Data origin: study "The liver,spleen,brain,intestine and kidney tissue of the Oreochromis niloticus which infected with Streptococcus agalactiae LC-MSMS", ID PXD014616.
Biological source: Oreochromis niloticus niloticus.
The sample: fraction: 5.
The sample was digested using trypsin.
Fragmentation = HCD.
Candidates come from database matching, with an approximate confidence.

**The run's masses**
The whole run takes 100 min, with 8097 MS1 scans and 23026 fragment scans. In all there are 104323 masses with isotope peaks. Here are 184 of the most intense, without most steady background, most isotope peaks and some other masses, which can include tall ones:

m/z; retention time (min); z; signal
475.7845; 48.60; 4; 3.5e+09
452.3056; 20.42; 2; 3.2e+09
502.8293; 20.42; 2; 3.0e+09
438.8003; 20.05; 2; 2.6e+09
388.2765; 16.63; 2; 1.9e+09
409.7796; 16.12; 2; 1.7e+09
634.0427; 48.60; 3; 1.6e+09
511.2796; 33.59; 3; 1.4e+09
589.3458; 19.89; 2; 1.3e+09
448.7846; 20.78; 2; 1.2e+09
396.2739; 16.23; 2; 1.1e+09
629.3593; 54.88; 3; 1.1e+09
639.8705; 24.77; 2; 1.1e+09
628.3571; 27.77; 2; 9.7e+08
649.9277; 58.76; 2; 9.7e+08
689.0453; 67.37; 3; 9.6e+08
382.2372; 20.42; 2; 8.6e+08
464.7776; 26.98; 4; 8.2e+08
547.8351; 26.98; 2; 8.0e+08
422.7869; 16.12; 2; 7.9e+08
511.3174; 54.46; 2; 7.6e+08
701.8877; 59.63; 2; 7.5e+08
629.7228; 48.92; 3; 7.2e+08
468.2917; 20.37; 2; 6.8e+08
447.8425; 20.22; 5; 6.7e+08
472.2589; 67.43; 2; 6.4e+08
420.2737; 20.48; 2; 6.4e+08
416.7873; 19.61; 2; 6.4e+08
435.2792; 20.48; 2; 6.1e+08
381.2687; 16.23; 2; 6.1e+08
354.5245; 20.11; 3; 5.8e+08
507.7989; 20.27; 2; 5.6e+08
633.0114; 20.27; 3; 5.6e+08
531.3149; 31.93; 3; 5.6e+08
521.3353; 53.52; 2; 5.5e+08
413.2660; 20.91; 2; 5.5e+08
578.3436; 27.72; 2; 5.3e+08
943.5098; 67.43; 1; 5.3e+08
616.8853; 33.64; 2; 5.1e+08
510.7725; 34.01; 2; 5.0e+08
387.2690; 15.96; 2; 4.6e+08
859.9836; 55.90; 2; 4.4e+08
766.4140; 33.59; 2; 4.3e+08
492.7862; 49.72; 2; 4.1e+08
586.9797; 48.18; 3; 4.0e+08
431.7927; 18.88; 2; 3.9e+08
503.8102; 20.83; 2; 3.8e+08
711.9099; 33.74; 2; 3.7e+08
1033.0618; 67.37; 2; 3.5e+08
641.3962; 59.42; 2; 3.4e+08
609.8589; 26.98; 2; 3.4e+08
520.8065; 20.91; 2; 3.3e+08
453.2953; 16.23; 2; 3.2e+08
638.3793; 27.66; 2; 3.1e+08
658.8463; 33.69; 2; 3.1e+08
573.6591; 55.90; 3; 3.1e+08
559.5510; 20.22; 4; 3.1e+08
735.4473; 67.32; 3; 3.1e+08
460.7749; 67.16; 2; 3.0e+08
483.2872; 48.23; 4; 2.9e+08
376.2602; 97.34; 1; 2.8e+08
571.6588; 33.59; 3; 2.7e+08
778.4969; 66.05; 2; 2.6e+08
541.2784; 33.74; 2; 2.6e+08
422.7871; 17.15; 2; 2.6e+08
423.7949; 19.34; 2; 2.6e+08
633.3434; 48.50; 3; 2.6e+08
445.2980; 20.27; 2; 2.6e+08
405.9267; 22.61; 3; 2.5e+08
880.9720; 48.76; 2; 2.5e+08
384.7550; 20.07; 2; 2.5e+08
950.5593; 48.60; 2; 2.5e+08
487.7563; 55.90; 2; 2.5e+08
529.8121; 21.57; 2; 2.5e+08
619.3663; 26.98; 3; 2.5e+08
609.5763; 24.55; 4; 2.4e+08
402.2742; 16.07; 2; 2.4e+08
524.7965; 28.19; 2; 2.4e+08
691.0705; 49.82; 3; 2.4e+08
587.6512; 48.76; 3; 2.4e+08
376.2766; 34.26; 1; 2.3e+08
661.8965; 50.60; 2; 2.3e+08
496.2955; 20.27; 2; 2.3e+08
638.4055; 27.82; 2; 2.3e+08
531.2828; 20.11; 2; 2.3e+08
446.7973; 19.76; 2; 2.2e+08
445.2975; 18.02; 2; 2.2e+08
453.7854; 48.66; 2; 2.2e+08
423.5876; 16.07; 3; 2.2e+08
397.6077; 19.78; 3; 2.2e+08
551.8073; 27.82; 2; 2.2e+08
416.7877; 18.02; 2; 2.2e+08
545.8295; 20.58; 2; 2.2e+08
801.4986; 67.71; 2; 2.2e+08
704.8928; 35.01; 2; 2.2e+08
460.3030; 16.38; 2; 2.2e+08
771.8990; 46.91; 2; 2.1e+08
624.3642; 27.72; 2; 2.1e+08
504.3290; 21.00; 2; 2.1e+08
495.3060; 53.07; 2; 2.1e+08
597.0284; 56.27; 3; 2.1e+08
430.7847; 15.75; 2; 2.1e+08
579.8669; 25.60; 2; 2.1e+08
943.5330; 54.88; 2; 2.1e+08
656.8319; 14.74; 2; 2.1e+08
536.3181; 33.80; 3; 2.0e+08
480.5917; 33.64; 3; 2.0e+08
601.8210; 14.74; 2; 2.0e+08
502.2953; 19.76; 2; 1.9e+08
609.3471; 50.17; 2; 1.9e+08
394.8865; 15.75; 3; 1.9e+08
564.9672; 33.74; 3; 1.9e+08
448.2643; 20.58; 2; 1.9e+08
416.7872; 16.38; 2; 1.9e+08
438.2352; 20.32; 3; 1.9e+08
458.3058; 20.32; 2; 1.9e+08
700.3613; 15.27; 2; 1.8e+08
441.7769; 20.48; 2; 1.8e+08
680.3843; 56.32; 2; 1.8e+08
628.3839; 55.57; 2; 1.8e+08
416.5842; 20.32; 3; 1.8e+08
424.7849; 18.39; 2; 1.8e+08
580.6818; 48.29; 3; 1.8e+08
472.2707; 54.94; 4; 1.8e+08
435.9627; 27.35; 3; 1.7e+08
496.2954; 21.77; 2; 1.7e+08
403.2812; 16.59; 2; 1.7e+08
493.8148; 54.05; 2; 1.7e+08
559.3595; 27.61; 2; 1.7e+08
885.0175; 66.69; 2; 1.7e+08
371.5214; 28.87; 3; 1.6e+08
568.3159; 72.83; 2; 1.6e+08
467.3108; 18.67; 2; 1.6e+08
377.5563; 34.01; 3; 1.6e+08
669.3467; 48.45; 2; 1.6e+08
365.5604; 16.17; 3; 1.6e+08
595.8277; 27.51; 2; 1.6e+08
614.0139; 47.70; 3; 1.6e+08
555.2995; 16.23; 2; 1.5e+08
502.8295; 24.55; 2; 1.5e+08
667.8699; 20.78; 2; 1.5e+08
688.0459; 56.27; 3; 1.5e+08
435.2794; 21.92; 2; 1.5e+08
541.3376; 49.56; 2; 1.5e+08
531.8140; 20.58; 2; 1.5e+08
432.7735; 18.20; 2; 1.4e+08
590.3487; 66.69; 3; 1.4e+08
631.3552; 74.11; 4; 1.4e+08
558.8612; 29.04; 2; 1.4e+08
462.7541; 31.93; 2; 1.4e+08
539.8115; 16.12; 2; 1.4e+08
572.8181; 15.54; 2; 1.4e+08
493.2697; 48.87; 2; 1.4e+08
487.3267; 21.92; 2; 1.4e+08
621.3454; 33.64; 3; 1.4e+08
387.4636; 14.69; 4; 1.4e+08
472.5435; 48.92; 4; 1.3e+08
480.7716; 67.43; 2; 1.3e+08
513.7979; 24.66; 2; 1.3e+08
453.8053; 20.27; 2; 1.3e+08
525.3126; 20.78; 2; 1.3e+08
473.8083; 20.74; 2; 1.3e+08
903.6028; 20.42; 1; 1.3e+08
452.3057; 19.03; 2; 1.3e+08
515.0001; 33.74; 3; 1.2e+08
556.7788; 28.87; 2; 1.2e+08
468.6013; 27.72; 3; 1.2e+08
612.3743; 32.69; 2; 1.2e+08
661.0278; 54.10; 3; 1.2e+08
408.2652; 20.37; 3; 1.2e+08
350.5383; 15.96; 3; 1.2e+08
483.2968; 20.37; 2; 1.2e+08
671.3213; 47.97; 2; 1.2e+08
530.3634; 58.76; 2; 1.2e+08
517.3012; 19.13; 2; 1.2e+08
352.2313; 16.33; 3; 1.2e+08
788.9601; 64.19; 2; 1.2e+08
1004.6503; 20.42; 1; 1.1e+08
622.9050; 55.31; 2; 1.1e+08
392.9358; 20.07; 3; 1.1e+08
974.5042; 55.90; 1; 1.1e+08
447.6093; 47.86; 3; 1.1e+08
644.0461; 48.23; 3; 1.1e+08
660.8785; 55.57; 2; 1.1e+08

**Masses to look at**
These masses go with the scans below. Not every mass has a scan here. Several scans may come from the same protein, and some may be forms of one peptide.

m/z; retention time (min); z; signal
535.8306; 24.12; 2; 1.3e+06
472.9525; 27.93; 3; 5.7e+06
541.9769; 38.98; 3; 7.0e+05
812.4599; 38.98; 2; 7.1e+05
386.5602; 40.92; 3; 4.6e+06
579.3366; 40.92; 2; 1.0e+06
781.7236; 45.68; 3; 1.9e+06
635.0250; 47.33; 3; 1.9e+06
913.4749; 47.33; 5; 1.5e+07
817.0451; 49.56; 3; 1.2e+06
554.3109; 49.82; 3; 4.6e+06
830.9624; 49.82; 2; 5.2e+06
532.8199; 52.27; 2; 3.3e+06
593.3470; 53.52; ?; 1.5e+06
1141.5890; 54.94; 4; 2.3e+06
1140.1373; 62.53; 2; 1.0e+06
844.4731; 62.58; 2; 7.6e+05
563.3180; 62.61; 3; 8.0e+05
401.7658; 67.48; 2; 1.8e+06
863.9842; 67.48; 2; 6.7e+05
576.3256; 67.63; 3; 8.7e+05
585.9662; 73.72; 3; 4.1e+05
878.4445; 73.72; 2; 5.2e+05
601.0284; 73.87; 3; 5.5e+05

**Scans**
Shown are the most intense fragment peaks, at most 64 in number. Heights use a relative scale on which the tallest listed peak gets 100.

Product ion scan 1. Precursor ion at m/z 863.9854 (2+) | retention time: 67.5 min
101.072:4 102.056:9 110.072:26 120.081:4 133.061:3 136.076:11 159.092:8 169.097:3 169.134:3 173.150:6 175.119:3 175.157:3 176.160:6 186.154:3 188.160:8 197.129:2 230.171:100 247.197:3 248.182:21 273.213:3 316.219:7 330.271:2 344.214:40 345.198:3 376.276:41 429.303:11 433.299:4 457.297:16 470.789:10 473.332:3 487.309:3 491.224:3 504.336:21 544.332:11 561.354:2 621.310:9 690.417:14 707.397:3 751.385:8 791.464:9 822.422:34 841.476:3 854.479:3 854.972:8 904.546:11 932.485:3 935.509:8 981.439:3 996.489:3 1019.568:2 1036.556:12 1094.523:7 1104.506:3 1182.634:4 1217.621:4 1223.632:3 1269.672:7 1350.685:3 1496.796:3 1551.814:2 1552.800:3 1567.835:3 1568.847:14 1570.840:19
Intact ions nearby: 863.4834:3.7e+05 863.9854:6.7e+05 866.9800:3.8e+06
Assigned peaks: y1 376.28 | y2 504.34 | y3 690.42 | y4 791.46 | y5 904.55 | y6 1019.57 | y7 1182.63 | y8 1269.67 | b1 344.21 | b2 457.30 | b3 544.33 | b4 707.40 | b5 822.42 | b6 935.51 | b7 1036.56 | b9 1350.69 | y2-NH3 487.31 | a1 316.22 | a2 429.30 | p-H2O 2+ 854.48 | p-NH3 2+ 854.97 | imm(Q) 101.07 | imm(Y) 136.08 | imm(W) 159.09 | cleaved tag 230.17
Proposed sequence: (+229.16)-NLSYDLTWQK(+229.16) at M+1
Certainty: 0.99

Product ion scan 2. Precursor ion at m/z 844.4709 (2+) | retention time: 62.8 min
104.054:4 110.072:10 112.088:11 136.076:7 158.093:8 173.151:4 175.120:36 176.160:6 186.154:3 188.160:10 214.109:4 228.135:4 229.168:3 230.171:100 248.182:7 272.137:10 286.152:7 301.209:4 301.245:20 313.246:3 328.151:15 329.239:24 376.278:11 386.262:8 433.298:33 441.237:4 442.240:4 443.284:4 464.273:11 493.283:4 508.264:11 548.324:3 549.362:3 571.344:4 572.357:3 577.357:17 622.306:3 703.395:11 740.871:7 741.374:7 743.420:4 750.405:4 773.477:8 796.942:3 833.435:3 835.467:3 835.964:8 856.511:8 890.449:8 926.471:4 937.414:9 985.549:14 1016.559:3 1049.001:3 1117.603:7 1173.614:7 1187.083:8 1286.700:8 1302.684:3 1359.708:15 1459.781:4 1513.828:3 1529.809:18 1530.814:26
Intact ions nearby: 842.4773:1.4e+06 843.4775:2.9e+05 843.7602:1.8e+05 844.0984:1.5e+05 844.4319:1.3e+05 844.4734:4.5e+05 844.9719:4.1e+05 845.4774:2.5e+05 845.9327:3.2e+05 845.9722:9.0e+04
Assigned peaks: y1 175.12 | y5 572.36 | y6 703.40 | y9 1016.56 | y10 1117.60 | y12 1302.68 | y13 1359.71 | b1 329.24 | b2 386.26 | b3 443.28 | b4 571.34 | b6 743.42 | b7 856.51 | b8 985.55 | b10 1173.61 | b11 1286.70 | b13 1513.83 | y1-NH3 158.09 | y2-NH3 272.14 | a1 301.25 | p-H2O 2+ 835.47 | p-NH3 2+ 835.96 | imm(M) 104.05 | imm(R-NH3) 112.09 | cleaved tag 230.17
Proposed sequence: (+229.16)-VGGQTALEMGLINR
Certainty: 0.99

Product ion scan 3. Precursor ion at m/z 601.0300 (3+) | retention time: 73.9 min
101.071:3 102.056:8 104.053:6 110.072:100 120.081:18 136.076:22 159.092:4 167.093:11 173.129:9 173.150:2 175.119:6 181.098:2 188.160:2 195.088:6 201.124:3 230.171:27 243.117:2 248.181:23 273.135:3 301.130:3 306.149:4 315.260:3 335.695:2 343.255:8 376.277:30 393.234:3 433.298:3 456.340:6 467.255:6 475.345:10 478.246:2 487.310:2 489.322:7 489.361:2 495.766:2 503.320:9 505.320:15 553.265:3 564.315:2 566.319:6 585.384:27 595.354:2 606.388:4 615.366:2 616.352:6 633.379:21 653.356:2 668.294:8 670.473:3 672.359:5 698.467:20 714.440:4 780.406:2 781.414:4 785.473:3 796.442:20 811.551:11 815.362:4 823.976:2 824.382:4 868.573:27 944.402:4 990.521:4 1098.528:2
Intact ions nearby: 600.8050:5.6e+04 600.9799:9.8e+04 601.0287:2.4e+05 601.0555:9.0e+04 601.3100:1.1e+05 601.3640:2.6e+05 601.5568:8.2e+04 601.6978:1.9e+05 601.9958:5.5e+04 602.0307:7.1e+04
Assigned peaks: y1 376.28 | y2 505.32 | y3 633.38 | y4 796.44 | y5 2+ 467.26 | y6 990.52 | y6 2+ 495.77 | b1 343.26 | b2 456.34 | b3 585.38 | b4 698.47 | b5 811.55 | b6 868.57 | b7 2+ 503.32 | y2-H2O 487.31 | y3-H2O 615.37 | y3-NH3 616.35 | a1 315.26 | a4 670.47 | p-NH3 3+ 595.35 | int(GH-CO) 167.09 | int(GH) 195.09 | int(HY-CO) 273.14 | int(HY) 301.13 | imm(Q) 101.07 | imm(E) 102.06 | imm(H) 110.07 | imm(Y) 136.08 | cleaved tag 230.17
Proposed sequence: (+229.16)-LLEILGHYQEK(+229.16)
Certainty: 0.99

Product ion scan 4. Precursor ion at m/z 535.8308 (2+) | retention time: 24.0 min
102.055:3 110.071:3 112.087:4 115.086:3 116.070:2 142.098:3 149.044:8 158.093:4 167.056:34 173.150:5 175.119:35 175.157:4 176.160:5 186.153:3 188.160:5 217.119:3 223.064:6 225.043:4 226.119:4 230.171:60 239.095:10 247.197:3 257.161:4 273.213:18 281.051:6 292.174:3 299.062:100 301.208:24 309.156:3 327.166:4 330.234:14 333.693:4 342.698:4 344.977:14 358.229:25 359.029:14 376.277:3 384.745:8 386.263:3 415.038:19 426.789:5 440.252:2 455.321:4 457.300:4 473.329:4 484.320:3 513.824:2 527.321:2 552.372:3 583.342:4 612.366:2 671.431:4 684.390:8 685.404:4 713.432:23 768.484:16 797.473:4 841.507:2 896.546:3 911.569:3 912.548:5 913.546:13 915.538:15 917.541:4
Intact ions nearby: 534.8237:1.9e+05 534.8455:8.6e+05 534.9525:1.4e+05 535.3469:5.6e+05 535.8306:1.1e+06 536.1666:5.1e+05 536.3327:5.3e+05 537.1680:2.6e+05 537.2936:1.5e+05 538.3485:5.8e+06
Assigned peaks: y1 175.12 | y6 713.43 | b1 358.23 | b3 583.34 | b4 684.39 | b5 797.47 | b6 896.55 | y1-NH3 158.09 | y2-NH3 257.16 | a1 330.23 | p-NH3 2+ 527.32 | int(PQT-H2O) 309.16 | int(PQT) 327.17 | int(PQTI) 440.25 | imm(R-NH3) 112.09 | cleaved tag 230.17
Proposed sequence: (+229.16)-QPQTIVR
Certainty: 0.95

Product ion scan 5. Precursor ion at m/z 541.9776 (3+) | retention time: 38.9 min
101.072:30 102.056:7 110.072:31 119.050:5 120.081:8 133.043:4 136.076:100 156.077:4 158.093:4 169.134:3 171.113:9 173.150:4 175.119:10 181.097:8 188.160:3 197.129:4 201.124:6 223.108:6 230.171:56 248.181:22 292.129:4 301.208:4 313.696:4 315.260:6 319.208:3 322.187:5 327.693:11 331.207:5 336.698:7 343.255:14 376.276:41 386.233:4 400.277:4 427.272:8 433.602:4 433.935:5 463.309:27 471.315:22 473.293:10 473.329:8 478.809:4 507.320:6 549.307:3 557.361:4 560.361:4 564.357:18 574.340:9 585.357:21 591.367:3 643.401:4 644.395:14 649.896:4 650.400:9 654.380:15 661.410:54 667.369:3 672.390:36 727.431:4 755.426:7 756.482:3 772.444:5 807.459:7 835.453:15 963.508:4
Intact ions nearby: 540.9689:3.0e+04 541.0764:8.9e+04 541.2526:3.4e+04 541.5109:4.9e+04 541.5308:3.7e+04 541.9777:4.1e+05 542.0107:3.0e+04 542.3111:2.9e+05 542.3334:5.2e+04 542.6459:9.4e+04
Assigned peaks: y1 376.28 | y2 463.31 | y3 564.36 | y4 661.41 | y4 2+ 331.21 | b1 343.26 | b2 471.32 | b3 585.36 | b4 672.39 | b5 835.45 | b6 963.51 | y4-H2O 643.40 | y5-NH3 772.44 | y5-H2O 2+ 386.23 | b4-H2O 654.38 | a1 315.26 | a3 557.36 | a4 644.40 | a5 807.46 | int(YQ) 292.13 | imm(Q) 101.07 | imm(Y) 136.08 | cleaved tag 230.17
Proposed sequence: (+229.16)-LQNSYQPTSK(+229.16)
Certainty: 0.99

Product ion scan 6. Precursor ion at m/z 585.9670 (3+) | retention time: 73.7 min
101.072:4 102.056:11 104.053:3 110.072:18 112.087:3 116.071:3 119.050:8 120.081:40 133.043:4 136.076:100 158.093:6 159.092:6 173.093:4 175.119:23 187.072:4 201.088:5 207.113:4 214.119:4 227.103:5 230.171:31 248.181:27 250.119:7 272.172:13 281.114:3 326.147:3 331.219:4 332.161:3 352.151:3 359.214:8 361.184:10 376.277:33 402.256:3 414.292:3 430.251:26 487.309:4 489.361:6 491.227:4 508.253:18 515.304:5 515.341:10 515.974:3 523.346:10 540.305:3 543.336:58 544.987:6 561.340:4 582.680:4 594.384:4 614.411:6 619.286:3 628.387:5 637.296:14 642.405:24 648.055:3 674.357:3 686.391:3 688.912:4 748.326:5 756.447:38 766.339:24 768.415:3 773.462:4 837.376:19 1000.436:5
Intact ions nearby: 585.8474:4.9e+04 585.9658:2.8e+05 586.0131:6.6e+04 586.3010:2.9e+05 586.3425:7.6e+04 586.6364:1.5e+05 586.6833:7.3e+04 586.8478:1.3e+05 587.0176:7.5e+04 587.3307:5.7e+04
Assigned peaks: y1 175.12 | y3 361.18 | y4 508.25 | y5 637.30 | y6 766.34 | y7 837.38 | y8 1000.44 | b1 359.21 | b2 430.25 | b3 543.34 | b4 642.41 | b5 756.45 | y1-NH3 158.09 | y4-NH3 491.23 | y5-H2O 619.29 | y6-H2O 748.33 | a1 331.22 | a2 402.26 | a3 515.34 | a4 614.41 | int(AE-CO) 173.09 | int(GE) 187.07 | int(AE) 201.09 | int(VN) 214.12 | imm(E) 102.06 | imm(R-NH3) 112.09 | imm(F) 120.08 | imm(Y) 136.08 | cleaved tag 230.17
Proposed sequence: (+229.16)-EALVNYAEEFGER
Certainty: 0.99

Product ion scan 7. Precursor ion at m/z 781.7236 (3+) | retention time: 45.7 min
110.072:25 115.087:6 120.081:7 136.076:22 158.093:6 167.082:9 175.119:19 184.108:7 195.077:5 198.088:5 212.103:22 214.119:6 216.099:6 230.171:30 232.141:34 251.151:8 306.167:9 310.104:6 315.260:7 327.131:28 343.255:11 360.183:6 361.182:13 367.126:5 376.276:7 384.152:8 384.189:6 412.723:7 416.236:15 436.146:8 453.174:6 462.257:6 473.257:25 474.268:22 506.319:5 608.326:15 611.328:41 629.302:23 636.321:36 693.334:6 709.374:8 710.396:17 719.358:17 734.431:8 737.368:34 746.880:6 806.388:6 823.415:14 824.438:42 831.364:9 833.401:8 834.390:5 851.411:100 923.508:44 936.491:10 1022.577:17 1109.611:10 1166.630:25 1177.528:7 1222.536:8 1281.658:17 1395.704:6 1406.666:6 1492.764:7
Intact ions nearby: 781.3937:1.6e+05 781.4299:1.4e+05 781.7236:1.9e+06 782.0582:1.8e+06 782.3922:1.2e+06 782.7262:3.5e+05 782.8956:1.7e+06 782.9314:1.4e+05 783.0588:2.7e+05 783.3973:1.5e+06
Assigned peaks: y1 175.12 | y2 232.14 | y3 361.18 | y4 474.27 | y5 611.33 | y5 2+ 306.17 | y6 710.40 | y7 824.44 | y7 2+ 412.72 | y8 923.51 | y8 2+ 462.26 | y9 1022.58 | y10 1109.61 | y11 1166.63 | y12 1281.66 | y13 1395.70 | y14 1492.76 | y14 2+ 746.88 | b2 416.24 | b3 473.26 | b4 636.32 | b5 737.37 | b6 851.41 | b9 1177.53 | y1-NH3 158.09 | b5-H2O 719.36 | b6-H2O 833.40 | b6-NH3 834.39 | a4 608.33 | a5 709.37 | a6 823.42 | int(NP-CO) 184.11 | int(TN-H2O) 198.09 | int(NP) 212.10 | int(VN) 214.12 | int(TN) 216.10 | int(HL) 251.15 | int(PND) 327.13 | int(PNDG) 384.15 | imm(H) 110.07 | imm(Y) 136.08 | cleaved tag 230.17
Proposed sequence: (+229.16)-GEGYTNPNDGSVVNVHLEGR
Certainty: 0.99

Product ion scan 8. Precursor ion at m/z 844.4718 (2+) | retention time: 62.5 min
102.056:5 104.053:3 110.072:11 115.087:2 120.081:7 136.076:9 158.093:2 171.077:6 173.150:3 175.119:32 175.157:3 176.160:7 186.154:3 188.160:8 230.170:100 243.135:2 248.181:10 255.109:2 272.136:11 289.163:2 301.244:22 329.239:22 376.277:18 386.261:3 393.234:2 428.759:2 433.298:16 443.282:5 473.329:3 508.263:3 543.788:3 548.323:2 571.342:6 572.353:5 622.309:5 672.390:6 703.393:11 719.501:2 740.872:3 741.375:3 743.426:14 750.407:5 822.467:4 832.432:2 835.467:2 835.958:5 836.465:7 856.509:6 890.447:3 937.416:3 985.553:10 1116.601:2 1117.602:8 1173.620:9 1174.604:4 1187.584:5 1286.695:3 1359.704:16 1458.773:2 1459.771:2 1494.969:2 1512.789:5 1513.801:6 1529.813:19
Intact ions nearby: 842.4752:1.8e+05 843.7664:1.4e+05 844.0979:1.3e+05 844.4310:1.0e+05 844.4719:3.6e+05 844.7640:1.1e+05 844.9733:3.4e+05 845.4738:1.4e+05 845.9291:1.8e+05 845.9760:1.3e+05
The same precursor as scan 2 and at about the same time. Shared peaks include scan 2's b8, b10, b11, y1, y5, y6, y10 and y13.
Assigned peaks: y1 175.12 | y2 289.16 | y5 572.35 | y6 703.39 | y7 832.43 | y10 1117.60 | y13 1359.70 | b1 329.24 | b2 386.26 | b3 443.28 | b4 571.34 | b5 672.39 | b6 743.43 | b7 856.51 | b8 985.55 | b9 1116.60 | b10 1173.62 | b11 1286.70 | y1-NH3 158.09 | y2-NH3 272.14 | a1 301.24 | p-H2O 2+ 835.47 | p-NH3 2+ 835.96 | int(LE) 243.14 | imm(E) 102.06 | imm(M) 104.05 | cleaved tag 230.17 | p-NH3 2+ M+1 836.47
Proposed sequence: (+229.16)-VGGQTALEMGLINR
Certainty: 0.99

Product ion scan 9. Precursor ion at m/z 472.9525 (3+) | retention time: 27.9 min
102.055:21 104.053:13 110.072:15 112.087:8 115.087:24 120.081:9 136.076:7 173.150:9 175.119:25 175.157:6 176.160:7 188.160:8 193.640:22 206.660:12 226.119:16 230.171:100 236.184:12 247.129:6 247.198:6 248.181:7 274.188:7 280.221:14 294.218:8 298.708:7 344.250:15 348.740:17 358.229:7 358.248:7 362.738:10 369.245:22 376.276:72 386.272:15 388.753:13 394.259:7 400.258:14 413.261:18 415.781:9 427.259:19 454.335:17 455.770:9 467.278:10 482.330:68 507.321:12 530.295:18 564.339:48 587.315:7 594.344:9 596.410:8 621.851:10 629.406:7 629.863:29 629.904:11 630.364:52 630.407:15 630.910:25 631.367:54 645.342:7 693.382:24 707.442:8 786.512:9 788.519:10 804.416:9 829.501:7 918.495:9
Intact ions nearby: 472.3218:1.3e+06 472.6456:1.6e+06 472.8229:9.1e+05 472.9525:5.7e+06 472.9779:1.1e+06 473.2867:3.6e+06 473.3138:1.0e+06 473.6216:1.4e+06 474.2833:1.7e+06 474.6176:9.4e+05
Assigned peaks: y1 376.28 | y2 507.32 | y3 564.34 | y4 693.38 | y6 918.50 | b1 386.27 | b1 2+ 193.64 | b3 596.41 | b3 2+ 298.71 | b4 2+ 362.74 | b5 2+ 427.26 | b6 2+ 455.77 | y5-NH3 804.42 | b2-NH3 482.33 | b4-NH3 707.44 | p-NH3 3+ 467.28 | imm(E) 102.06 | imm(M) 104.05 | imm(R-NH3) 112.09 | cleaved tag 230.17
Proposed sequence: (+229.16)-RIPQEGMK(+229.16)
Certainty: 0.99

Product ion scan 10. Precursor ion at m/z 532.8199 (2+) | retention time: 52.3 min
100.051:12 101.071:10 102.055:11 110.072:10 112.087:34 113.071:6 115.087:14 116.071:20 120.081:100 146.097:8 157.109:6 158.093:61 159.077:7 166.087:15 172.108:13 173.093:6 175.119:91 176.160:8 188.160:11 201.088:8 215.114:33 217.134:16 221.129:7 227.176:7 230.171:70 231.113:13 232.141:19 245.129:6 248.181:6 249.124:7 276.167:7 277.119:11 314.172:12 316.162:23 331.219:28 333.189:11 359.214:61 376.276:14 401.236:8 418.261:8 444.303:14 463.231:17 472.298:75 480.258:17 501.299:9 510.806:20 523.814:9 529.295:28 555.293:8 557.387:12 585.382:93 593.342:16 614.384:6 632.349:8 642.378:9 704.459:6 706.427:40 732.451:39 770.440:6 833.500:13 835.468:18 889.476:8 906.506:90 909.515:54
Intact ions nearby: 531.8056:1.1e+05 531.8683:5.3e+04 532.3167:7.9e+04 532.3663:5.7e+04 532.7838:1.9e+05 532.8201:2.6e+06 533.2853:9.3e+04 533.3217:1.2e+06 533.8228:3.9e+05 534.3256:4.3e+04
Assigned peaks: y1 175.12 | y2 232.14 | y3 333.19 | y4 480.26 | y5 593.34 | y6 706.43 | b1 359.21 | b2 472.30 | b3 585.38 | b4 732.45 | b5 833.50 | y1-H2O 157.11 | y1-NH3 158.09 | y2-NH3 215.11 | y3-NH3 316.16 | y4-NH3 463.23 | a1 331.22 | a2 444.30 | a3 557.39 | a4 704.46 | p-H2O 2+ 523.81 | int(TG) 159.08 | int(FT-CO) 221.13 | int(LI) 227.18 | int(FT-H2O) 231.11 | int(FT) 249.12 | imm(E) 102.06 | imm(R-NH3) 112.09 | imm(F) 120.08 | cleaved tag 230.17
Proposed sequence: (+229.16)-ELIFTGR
Certainty: 0.85
Alternatives: (+229.16)-EILFTGR, 0.15

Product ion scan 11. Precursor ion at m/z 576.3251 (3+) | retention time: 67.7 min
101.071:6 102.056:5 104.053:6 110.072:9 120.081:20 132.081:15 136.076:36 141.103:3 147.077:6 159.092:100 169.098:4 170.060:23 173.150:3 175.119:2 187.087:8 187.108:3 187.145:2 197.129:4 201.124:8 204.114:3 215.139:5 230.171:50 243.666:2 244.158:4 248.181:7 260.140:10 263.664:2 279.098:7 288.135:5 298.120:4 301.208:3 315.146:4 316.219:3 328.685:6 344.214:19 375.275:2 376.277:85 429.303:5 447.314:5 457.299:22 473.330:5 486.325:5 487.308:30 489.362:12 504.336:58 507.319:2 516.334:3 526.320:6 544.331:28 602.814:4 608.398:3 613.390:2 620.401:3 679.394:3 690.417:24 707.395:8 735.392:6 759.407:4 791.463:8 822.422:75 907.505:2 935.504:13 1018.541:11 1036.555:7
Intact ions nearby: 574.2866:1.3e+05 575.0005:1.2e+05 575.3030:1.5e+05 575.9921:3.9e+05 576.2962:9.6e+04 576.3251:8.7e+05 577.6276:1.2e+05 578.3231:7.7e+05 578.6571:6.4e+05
Assigned peaks: y1 376.28 | y2 504.34 | y3 690.42 | y4 791.46 | b1 344.21 | b2 457.30 | b3 544.33 | b4 707.40 | b5 822.42 | b6 935.50 | b7 1036.56 | y2-H2O 486.33 | y2-NH3 487.31 | y2-NH3 2+ 244.16 | b3-H2O 526.32 | b7-H2O 1018.54 | a1 316.22 | a2 429.30 | a3 516.33 | a6 907.51 | int(LT-CO) 187.15 | int(LT-H2O) 197.13 | int(LS) 201.12 | int(LT) 215.14 | int(TW-CO) 260.14 | int(YD) 279.10 | int(TW) 288.14 | int(WQ) 315.15 | imm(Q) 101.07 | imm(Y) 136.08 | imm(W) 159.09 | cleaved tag 230.17
Proposed sequence: (+229.16)-NLSYDLTWQK(+229.16) at M+1
Certainty: 0.99

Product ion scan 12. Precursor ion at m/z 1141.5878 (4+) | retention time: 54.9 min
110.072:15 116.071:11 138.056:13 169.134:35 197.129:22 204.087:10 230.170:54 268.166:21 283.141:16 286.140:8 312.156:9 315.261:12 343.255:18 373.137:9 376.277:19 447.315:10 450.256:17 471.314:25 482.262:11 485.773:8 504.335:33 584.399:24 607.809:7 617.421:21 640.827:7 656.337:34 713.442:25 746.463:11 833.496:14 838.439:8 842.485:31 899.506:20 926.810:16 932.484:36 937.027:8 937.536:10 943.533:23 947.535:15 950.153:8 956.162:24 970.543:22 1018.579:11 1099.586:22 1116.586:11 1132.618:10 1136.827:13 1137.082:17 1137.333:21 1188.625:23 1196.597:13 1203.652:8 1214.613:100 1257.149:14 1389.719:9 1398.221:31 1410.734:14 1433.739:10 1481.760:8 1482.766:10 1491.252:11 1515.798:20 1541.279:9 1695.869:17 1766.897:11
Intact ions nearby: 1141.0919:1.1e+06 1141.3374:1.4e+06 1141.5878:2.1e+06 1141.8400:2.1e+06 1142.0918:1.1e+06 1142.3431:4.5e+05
Assigned peaks: y1 376.28 | y2 447.32 | y3 504.34 | y4 617.42 | y5 746.46 | y6 833.50 | y7 947.54 | y8 1018.58 | y9 1132.62 | y10 1203.65 | y13 1515.80 | y14 2+ 937.03 | y19 2+ 1188.63 | y20 2+ 1257.15 | y20 3+ 838.44 | y23 2+ 1398.22 | y23 3+ 932.48 | y24 2+ 1433.74 | y24 3+ 956.16 | y25 2+ 1491.25 | y29 3+ 1116.59 | b1 343.26 | b2 471.31 | b3 584.40 | b4 713.44 | b5 842.49 | b6 899.51 | b7 970.54 | b8 1099.59 | b9 1214.61 | b11 1410.73 | b12 1481.76 | b14 1695.87 | b15 1766.90 | y23-NH3 2+ 1389.72 | b9-H2O 1196.60 | a1 315.26 | p-NH3 4+ 1136.83 | int(PV-CO) 169.13 | int(PV) 197.13 | int(PVA) 268.17 | int(PGQ) 283.14 | int(AVD) 286.14 | int(DPV) 312.16 | int(GAED) 373.14 | int(PVAVD) 482.26 | imm(H) 110.07 | cleaved tag 230.17 | y14 2+ M+1 937.54 | p-NH3 4+ M+1 1137.08 | p-NH3 4+ M+2 1137.33 | b12 M+1 1482.77
Proposed sequence: (+229.16)-LQIEEGAEDPVAVDAPGQHTGSEEK(+229.16)PNTANANSELGAK(+229.16) at M+2
Certainty: 0.98

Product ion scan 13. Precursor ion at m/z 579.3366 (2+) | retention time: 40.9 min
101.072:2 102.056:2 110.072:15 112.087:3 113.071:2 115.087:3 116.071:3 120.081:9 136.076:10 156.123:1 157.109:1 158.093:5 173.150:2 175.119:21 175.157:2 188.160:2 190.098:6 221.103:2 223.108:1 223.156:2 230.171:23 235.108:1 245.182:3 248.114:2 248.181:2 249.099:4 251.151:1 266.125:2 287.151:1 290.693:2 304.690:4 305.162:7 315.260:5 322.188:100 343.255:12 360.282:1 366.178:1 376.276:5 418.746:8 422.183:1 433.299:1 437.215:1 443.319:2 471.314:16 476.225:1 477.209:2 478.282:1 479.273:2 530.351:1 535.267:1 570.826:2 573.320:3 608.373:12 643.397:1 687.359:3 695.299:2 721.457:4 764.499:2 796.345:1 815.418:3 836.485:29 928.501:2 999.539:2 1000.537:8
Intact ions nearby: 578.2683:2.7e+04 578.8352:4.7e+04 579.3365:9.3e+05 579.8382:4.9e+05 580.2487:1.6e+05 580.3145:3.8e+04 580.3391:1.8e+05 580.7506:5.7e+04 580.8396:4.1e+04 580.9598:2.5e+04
Assigned peaks: y1 175.12 | y2 322.19 | y3 437.22 | y5 687.36 | y6 815.42 | b1 343.26 | b2 471.31 | b3 608.37 | b4 721.46 | b5 836.49 | b5 2+ 418.75 | y1-H2O 157.11 | y1-NH3 158.09 | y2-NH3 305.16 | a1 315.26 | a2 443.32 | p-NH3 2+ 570.83 | int(HI-CO) 223.16 | int(HI) 251.15 | int(QH) 266.13 | int(HID) 366.18 | imm(Q) 101.07 | imm(H) 110.07 | imm(R-NH3) 112.09 | imm(F) 120.08 | cleaved tag 230.17
Proposed sequence: (+229.16)-LQHIDFR
Certainty: 0.98

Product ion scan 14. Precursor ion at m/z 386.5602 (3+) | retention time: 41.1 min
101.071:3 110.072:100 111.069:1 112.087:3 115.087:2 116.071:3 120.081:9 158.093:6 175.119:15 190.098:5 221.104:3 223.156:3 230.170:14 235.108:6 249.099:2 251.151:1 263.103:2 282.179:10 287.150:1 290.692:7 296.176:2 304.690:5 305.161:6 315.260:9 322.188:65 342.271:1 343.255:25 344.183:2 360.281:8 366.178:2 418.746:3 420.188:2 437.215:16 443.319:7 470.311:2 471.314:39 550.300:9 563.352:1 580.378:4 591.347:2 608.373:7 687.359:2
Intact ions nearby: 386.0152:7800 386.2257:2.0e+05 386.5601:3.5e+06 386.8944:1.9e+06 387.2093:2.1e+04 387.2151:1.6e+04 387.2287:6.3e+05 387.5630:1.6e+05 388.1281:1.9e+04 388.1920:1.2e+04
Same neutral mass as scan 13, in a different charge state and at about the same time. Recurring here: that scan's b1, b2, b3, b5 2+, y1, y2, y3 and y5.
Assigned peaks: y1 175.12 | y2 322.19 | y3 437.22 | y4 550.30 | y5 687.36 | y5 2+ 344.18 | b1 343.26 | b2 471.31 | b3 608.37 | b3 2+ 304.69 | b5 2+ 418.75 | y1-NH3 158.09 | y2-NH3 305.16 | y3-NH3 420.19 | b3-NH3 591.35 | b3-NH3 2+ 296.18 | a1 315.26 | a2 443.32 | a3 580.38 | int(HI-CO) 223.16 | int(DF-CO) 235.11 | int(HI) 251.15 | int(DF) 263.10 | int(HID) 366.18 | imm(Q) 101.07 | imm(H) 110.07 | imm(R-NH3) 112.09 | imm(F) 120.08 | cleaved tag 230.17
Proposed sequence: (+229.16)-LQHIDFR
Certainty: 0.99

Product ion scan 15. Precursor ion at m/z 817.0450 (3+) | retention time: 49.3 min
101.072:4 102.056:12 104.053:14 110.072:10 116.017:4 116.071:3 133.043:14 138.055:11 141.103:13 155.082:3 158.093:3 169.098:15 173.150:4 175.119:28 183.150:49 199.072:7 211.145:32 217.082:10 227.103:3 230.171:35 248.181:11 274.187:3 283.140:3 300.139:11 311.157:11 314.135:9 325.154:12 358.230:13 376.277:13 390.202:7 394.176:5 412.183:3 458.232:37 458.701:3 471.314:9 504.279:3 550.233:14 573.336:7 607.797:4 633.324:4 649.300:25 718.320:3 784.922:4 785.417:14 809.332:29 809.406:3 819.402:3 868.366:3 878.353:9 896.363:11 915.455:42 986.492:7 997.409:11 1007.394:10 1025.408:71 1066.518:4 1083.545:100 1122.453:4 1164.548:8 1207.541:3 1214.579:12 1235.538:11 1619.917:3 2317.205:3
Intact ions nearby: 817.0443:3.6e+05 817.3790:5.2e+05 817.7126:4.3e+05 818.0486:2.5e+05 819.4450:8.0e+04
Assigned peaks: y1 175.12 | y2 274.19 | y4 504.28 | y5 633.32 | y8 915.46 | y8 2+ 458.23 | y9 986.49 | y10 1083.55 | y11 1214.58 | y11 2+ 607.80 | b1 390.20 | b2 550.23 | b3 649.30 | b4 809.33 | b5 896.36 | b6 1025.41 | b7 1122.45 | b8 1235.54 | y1-NH3 158.09 | y10-NH3 1066.52 | b5-H2O 878.35 | b6-H2O 1007.39 | a5 868.37 | a6 997.41 | a8 1207.54 | int(PA-CO) 141.10 | int(PG) 155.08 | int(PA) 169.10 | int(PI-CO) 183.15 | int(SE-H2O) 199.07 | int(PI) 211.15 | int(SE) 217.08 | int(EP) 227.10 | int(PGQ) 283.14 | int(MPA) 300.14 | int(SEP) 314.14 | int(PGQE) 412.18 | imm(Q) 101.07 | imm(E) 102.06 | imm(M) 104.05 | imm(C(cam)) 133.04 | cleaved tag 230.17
Proposed sequence: (+229.16)-C(+57.02)C(+57.02)VC(+57.02)SEPIMPAPGQEETVR
Certainty: 0.99

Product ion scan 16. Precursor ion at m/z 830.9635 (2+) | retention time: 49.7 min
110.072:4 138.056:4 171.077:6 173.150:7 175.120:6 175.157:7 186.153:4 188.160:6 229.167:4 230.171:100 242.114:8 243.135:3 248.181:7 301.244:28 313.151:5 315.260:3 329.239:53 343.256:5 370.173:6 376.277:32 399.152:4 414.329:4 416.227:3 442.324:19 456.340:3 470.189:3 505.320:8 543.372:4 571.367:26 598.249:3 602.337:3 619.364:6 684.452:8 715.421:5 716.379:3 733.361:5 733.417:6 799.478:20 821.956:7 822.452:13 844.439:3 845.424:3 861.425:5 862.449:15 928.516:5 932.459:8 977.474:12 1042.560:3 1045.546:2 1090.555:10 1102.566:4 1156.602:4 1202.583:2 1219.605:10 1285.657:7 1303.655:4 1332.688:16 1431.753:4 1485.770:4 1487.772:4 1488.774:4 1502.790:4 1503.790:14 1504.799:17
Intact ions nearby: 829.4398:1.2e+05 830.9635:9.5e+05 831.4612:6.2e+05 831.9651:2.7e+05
Assigned peaks: y1 376.28 | y2 505.32 | y3 619.36 | y5 862.45 | y6 977.47 | y7 1090.56 | y8 1219.61 | y9 1332.69 | b1 329.24 | b2 442.32 | b3 571.37 | b4 684.45 | b5 799.48 | b6 928.52 | b7 1042.56 | b8 1156.60 | b9 1285.66 | y3-NH3 602.34 | y4-NH3 716.38 | y5-H2O 844.44 | y5-NH3 845.42 | y8-NH3 1202.58 | a1 301.24 | a2 414.33 | a3 543.37 | p-H2O 2+ 821.96 | p-NH3 2+ 822.45 | int(IE) 243.14 | cleaved tag 230.17
Proposed sequence: (+229.16)-VIELDENNEK(+229.16)
Certainty: 0.99

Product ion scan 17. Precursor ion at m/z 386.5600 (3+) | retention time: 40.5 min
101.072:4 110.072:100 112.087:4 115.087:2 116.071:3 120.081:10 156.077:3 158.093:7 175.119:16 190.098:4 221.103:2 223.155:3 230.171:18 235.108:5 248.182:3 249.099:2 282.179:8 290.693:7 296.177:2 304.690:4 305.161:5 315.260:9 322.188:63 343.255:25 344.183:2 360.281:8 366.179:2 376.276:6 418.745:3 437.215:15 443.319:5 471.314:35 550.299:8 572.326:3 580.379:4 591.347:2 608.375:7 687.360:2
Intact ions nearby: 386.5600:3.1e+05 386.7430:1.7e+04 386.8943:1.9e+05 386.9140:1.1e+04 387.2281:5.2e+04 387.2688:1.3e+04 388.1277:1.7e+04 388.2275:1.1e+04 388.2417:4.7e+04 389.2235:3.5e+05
Same neutral mass as scan 13, in a different charge state and at about the same time. Shared peaks include scan 13's b1, b2, b3, b5 2+, y1, y2, y3 and y5.
Assigned peaks: y1 175.12 | y2 322.19 | y3 437.22 | y4 550.30 | y5 687.36 | y5 2+ 344.18 | b1 343.26 | b2 471.31 | b3 608.38 | b3 2+ 304.69 | b5 2+ 418.75 | y1-NH3 158.09 | y2-NH3 305.16 | b3-NH3 591.35 | b3-NH3 2+ 296.18 | a1 315.26 | a2 443.32 | a3 580.38 | int(HID) 366.18 | imm(Q) 101.07 | imm(H) 110.07 | imm(R-NH3) 112.09 | imm(F) 120.08 | cleaved tag 230.17
Proposed sequence: (+229.16)-LQHIDFR
Certainty: 0.99

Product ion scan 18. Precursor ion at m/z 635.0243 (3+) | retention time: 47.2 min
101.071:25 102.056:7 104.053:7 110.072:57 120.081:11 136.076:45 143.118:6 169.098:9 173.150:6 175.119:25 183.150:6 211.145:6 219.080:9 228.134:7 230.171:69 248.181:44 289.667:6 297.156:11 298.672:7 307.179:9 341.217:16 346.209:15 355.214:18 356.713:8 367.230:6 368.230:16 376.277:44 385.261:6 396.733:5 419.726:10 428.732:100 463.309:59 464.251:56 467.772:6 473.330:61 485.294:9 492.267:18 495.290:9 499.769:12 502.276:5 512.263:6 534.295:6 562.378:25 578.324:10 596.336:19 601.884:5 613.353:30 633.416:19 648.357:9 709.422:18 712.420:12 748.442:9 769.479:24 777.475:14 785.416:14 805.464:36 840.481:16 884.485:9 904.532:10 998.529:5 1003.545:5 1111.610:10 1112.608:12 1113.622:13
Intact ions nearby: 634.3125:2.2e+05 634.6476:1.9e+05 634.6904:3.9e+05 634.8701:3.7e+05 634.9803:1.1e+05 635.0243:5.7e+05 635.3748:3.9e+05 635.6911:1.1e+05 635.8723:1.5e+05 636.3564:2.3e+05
Assigned peaks: y1 376.28 | y2 473.33 | y5 769.48 | b3 485.29 | b4 613.35 | b5 712.42 | b6 840.48 | b7 1003.55 | y12-NH3 2+ 785.42 | int(PAQ) 297.16 | imm(Q) 101.07 | imm(M) 104.05 | imm(Y) 136.08 | cleaved tag 230.17
Proposed sequence: (+229.16)-SPAQVQYMPAQPK(+229.16)
Certainty: 0.95
Further peaks fit a co-eluting peptide: (+229.16)-HGATIM(+15.99)AAVGDAVSK(+229.16)/3 at m/z 634.69, with y2 463.31 | b3 495.29 | y3 562.38 | b4 596.34 | y4 633.42 | b5 709.42 | y5 748.44 | y6 805.46 | y7 904.53 | b8 998.53

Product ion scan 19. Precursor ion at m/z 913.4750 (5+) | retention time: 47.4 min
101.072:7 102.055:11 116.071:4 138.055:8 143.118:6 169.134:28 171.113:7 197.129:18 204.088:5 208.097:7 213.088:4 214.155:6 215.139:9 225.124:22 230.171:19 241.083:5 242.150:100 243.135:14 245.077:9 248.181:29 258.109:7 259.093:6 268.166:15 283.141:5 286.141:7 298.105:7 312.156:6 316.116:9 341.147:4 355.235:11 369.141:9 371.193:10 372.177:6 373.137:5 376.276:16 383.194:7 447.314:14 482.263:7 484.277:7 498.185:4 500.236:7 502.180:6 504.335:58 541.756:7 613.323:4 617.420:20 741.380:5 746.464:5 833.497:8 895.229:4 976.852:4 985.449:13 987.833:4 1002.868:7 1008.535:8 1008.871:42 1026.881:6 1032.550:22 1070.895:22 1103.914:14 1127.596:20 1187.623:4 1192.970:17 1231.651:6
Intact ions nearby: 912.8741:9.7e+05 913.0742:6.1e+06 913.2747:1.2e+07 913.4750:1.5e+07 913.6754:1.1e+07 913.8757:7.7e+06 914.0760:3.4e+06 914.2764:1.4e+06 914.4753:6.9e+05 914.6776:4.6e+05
Assigned peaks: y1 376.28 | y2 447.31 | y3 504.34 | y4 617.42 | y5 746.46 | y6 833.50 | imm(Q) 101.07 | imm(E) 102.06 | cleaved tag 230.17
Proposed sequence: (+229.16)-LQIEEGAEDPVAVDAPGQHTGSEEK(+229.16)PNTANANSELGAK(+229.16) at M+2
Certainty: 0.55
Alternatives: other, 0.45

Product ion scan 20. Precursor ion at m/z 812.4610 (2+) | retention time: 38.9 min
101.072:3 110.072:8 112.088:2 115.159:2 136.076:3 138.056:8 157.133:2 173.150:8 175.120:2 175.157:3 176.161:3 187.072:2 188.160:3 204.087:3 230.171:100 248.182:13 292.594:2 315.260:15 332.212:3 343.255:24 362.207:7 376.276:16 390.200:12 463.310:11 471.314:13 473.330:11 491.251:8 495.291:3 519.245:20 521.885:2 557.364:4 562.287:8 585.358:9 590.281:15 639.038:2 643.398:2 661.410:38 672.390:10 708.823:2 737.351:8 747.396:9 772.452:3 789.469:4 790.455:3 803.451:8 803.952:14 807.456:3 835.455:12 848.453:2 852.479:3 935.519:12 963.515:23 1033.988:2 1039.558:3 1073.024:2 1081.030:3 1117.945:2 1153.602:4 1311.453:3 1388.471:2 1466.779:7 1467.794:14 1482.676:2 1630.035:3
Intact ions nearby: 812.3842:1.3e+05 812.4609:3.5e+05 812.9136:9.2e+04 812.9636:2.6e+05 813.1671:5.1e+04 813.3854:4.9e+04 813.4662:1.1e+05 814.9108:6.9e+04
The same neutral mass as scan 5, in a different charge state and at about the same time. Recurring here: that scan's b2, b3, b4, b5, b6, y1, y2 and y4.
Assigned peaks: y1 376.28 | y2 463.31 | y4 661.41 | y5 789.47 | y7 1039.56 | y8 1153.60 | b1 343.26 | b2 471.31 | b3 585.36 | b4 672.39 | b5 835.46 | b6 963.52 | y4-H2O 643.40 | a1 315.26 | a3 557.36 | a5 807.46 | a6 935.52 | p-H2O 2+ 803.45 | p-NH3 2+ 803.95 | imm(Q) 101.07 | imm(Y) 136.08 | cleaved tag 230.17
Proposed sequence: (+229.16)-LQNSYQPTSK(+229.16)
Certainty: 0.99

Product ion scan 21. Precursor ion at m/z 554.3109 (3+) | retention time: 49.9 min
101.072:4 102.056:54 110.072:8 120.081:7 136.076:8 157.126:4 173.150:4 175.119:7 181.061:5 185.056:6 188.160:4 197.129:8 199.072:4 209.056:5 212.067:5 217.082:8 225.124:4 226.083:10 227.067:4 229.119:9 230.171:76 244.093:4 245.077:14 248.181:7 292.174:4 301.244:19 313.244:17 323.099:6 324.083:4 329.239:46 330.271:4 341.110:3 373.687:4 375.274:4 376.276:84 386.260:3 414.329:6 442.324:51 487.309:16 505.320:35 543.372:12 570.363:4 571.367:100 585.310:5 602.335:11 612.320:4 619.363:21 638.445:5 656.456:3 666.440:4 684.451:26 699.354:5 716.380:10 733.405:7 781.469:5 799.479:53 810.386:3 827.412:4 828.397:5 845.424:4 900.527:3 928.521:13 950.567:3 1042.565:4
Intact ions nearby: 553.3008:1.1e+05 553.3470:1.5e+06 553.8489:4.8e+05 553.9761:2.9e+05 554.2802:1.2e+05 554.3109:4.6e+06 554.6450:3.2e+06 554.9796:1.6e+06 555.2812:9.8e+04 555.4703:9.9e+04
Same neutral mass as scan 16, at another charge and at about the same time. Recurring here: scan 16's b3, b4, b5, b6, b7, y1, y2 and y3.
Assigned peaks: y1 376.28 | y2 505.32 | y3 619.36 | y4 733.41 | b1 329.24 | b2 442.32 | b3 571.37 | b4 684.45 | b5 799.48 | b6 928.52 | b7 1042.57 | y2-H2O 487.31 | y3-NH3 602.34 | y4-NH3 716.38 | y5-NH3 845.42 | b4-H2O 666.44 | b5-H2O 781.47 | a1 301.24 | a2 414.33 | a3 543.37 | a4 656.46 | a6 900.53 | int(DE-CO) 217.08 | int(EN-H2O) 226.08 | int(DE-H2O) 227.07 | int(LD) 229.12 | int(EN) 244.09 | int(DE) 245.08 | imm(E) 102.06 | cleaved tag 230.17
Proposed sequence: (+229.16)-VIELDENNEK(+229.16)
Certainty: 0.99

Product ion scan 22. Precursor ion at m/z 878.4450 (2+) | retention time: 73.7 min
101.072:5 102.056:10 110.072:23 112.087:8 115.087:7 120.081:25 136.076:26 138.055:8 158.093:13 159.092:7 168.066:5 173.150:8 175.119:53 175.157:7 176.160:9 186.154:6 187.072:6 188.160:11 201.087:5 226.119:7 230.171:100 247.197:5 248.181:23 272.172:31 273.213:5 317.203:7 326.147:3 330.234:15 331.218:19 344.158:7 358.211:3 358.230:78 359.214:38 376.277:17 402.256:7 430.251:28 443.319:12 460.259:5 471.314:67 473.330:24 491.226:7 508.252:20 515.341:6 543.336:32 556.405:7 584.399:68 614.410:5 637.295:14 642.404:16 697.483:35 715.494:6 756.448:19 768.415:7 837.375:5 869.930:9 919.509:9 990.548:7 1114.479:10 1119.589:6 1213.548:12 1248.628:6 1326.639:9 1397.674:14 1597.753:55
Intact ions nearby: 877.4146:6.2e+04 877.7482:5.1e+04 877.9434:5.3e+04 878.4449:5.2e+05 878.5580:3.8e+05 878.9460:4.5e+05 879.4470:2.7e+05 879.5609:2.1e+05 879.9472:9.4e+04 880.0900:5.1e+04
Same neutral mass as scan 6, at another charge and at about the same time. The peaks in common include that scan's b2, b3, b4, b5, y1, y4, y5 and y7.
Assigned peaks: y1 175.12 | y4 508.25 | y5 637.30 | y7 837.38 | y9 1114.48 | y10 1213.55 | y11 1326.64 | y12 1397.67 | b1 359.21 | b2 430.25 | b3 543.34 | b4 642.40 | b5 756.45 | b6 919.51 | b7 990.55 | b8 1119.59 | b9 1248.63 | y1-NH3 158.09 | y3-NH3 344.16 | y4-NH3 491.23 | a1 331.22 | a2 402.26 | a3 515.34 | a4 614.41 | p-NH3 2+ 869.93 | imm(E) 102.06 | imm(R-NH3) 112.09 | imm(F) 120.08 | imm(Y) 136.08 | cleaved tag 230.17
Proposed sequence: (+229.16)-EALVNYAEEFGER
Certainty: 0.99

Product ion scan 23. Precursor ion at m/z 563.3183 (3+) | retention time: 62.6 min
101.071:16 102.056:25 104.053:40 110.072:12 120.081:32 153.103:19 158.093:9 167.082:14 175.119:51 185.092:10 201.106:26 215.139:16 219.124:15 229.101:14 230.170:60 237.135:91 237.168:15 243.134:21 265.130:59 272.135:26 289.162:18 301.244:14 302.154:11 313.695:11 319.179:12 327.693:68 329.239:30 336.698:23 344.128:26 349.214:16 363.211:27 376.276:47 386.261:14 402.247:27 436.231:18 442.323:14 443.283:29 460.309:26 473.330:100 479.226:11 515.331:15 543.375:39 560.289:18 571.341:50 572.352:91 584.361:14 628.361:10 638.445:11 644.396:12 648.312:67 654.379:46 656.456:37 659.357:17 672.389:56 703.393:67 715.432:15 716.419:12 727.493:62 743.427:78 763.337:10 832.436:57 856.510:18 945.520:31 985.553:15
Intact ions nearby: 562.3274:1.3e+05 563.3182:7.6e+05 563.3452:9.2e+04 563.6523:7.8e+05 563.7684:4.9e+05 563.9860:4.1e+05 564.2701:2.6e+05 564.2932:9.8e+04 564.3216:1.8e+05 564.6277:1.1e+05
Same neutral mass as scan 8, at another charge and at about the same time. Shared peaks include scan 8's b6, b7, b8, y1, y2, y5, y6 and y7.
Assigned peaks: y1 175.12 | y2 289.16 | y3 402.25 | y4 515.33 | y5 572.35 | y6 703.39 | y7 832.44 | y8 945.52 | b1 329.24 | b2 386.26 | b3 443.28 | b4 571.34 | b5 672.39 | b6 743.43 | b7 856.51 | b8 985.55 | y1-NH3 158.09 | y2-NH3 272.14 | b5-H2O 654.38 | a1 301.24 | a5 644.40 | a6 715.43 | int(MGL) 302.15 | imm(Q) 101.07 | imm(E) 102.06 | imm(M) 104.05 | cleaved tag 230.17
Proposed sequence: (+229.16)-VGGQTALEMGLINR
Certainty: 0.99

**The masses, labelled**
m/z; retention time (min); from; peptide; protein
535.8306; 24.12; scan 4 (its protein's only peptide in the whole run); (+229.16)-QPQTIVR; SYNGR2 (rests on one peptide)
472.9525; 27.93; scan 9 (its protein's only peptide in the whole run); (+229.16)-RIPQEGMK(+229.16); GRHPR (rests on one peptide)
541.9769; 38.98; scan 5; (+229.16)-LQNSYQPTSK(+229.16); DDX46
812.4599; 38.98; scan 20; (+229.16)-LQNSYQPTSK(+229.16); DDX46
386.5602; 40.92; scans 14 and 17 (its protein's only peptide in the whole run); (+229.16)-LQHIDFR; SNRPB (rests on one peptide)
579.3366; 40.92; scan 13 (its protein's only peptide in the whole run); (+229.16)-LQHIDFR; SNRPB (rests on one peptide)
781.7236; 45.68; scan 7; (+229.16)-GEGYTNPNDGSVVNVHLEGR; fkbp5
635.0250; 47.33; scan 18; (+229.16)-SPAQVQYMPAQPK(+229.16); LPP
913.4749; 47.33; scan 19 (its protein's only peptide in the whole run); (+229.16)-LQIEEGAEDPVAVDAPGQHTGSEEK(+229.16)PNTANANSELGAK(+229.16) at M+2 (uncertain); EFHD2, if the peptide is right (rests on one peptide)
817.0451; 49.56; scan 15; (+229.16)-C(+57.02)C(+57.02)VC(+57.02)SEPIMPAPGQEETVR; LPP
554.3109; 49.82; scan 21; (+229.16)-VIELDENNEK(+229.16); fkbp5
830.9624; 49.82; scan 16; (+229.16)-VIELDENNEK(+229.16); fkbp5
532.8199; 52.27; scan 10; (+229.16)-ELIFTGR; ECHDC2
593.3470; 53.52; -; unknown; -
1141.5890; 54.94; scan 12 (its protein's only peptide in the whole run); (+229.16)-LQIEEGAEDPVAVDAPGQHTGSEEK(+229.16)PNTANANSELGAK(+229.16) at M+2; EFHD2 (rests on one peptide)
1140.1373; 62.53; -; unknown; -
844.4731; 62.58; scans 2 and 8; (+229.16)-VGGQTALEMGLINR; ECHDC2
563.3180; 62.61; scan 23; (+229.16)-VGGQTALEMGLINR; ECHDC2
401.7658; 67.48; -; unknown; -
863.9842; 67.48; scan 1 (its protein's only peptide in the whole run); (+229.16)-NLSYDLTWQK(+229.16) at M+1; MYEF2 (rests on one peptide)
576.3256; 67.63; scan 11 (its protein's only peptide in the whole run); (+229.16)-NLSYDLTWQK(+229.16) at M+1; MYEF2 (rests on one peptide)
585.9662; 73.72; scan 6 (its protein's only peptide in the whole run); (+229.16)-EALVNYAEEFGER; Cytochrome P450 2K1 (A0A669C5X3) (rests on one peptide)
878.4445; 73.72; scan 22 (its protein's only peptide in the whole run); (+229.16)-EALVNYAEEFGER; Cytochrome P450 2K1 (A0A669C5X3) (rests on one peptide)
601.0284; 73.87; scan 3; (+229.16)-LLEILGHYQEK(+229.16); DDX46

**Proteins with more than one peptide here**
- Scans 2, 8, 10 and 23: 2 peptides of Enoyl CoA hydratase domain containing 2 (ECHDC2, A0A669D930). These scans cover residues 173-179 and 181-194 of its 277 residues.
- Scans 3, 5 and 20: 2 peptides of Probable ATP-dependent RNA helicase DDX46 (DDX46, A0A669BYL8). These scans cover residues 532-542 and 957-966 of its 972 residues.
- Scans 7, 16 and 21: 2 peptides of peptidylprolyl isomerase (fkbp5, A0A669DNF5). These scans cover residues 206-225 and 393-402 of its 505 residues.
- Scans 15 and 18: 2 peptides of LIM domain containing preferred translocation partner in lipoma (LPP, I3KT78). These scans cover residues 253-265 and 497-515 of its 573 residues.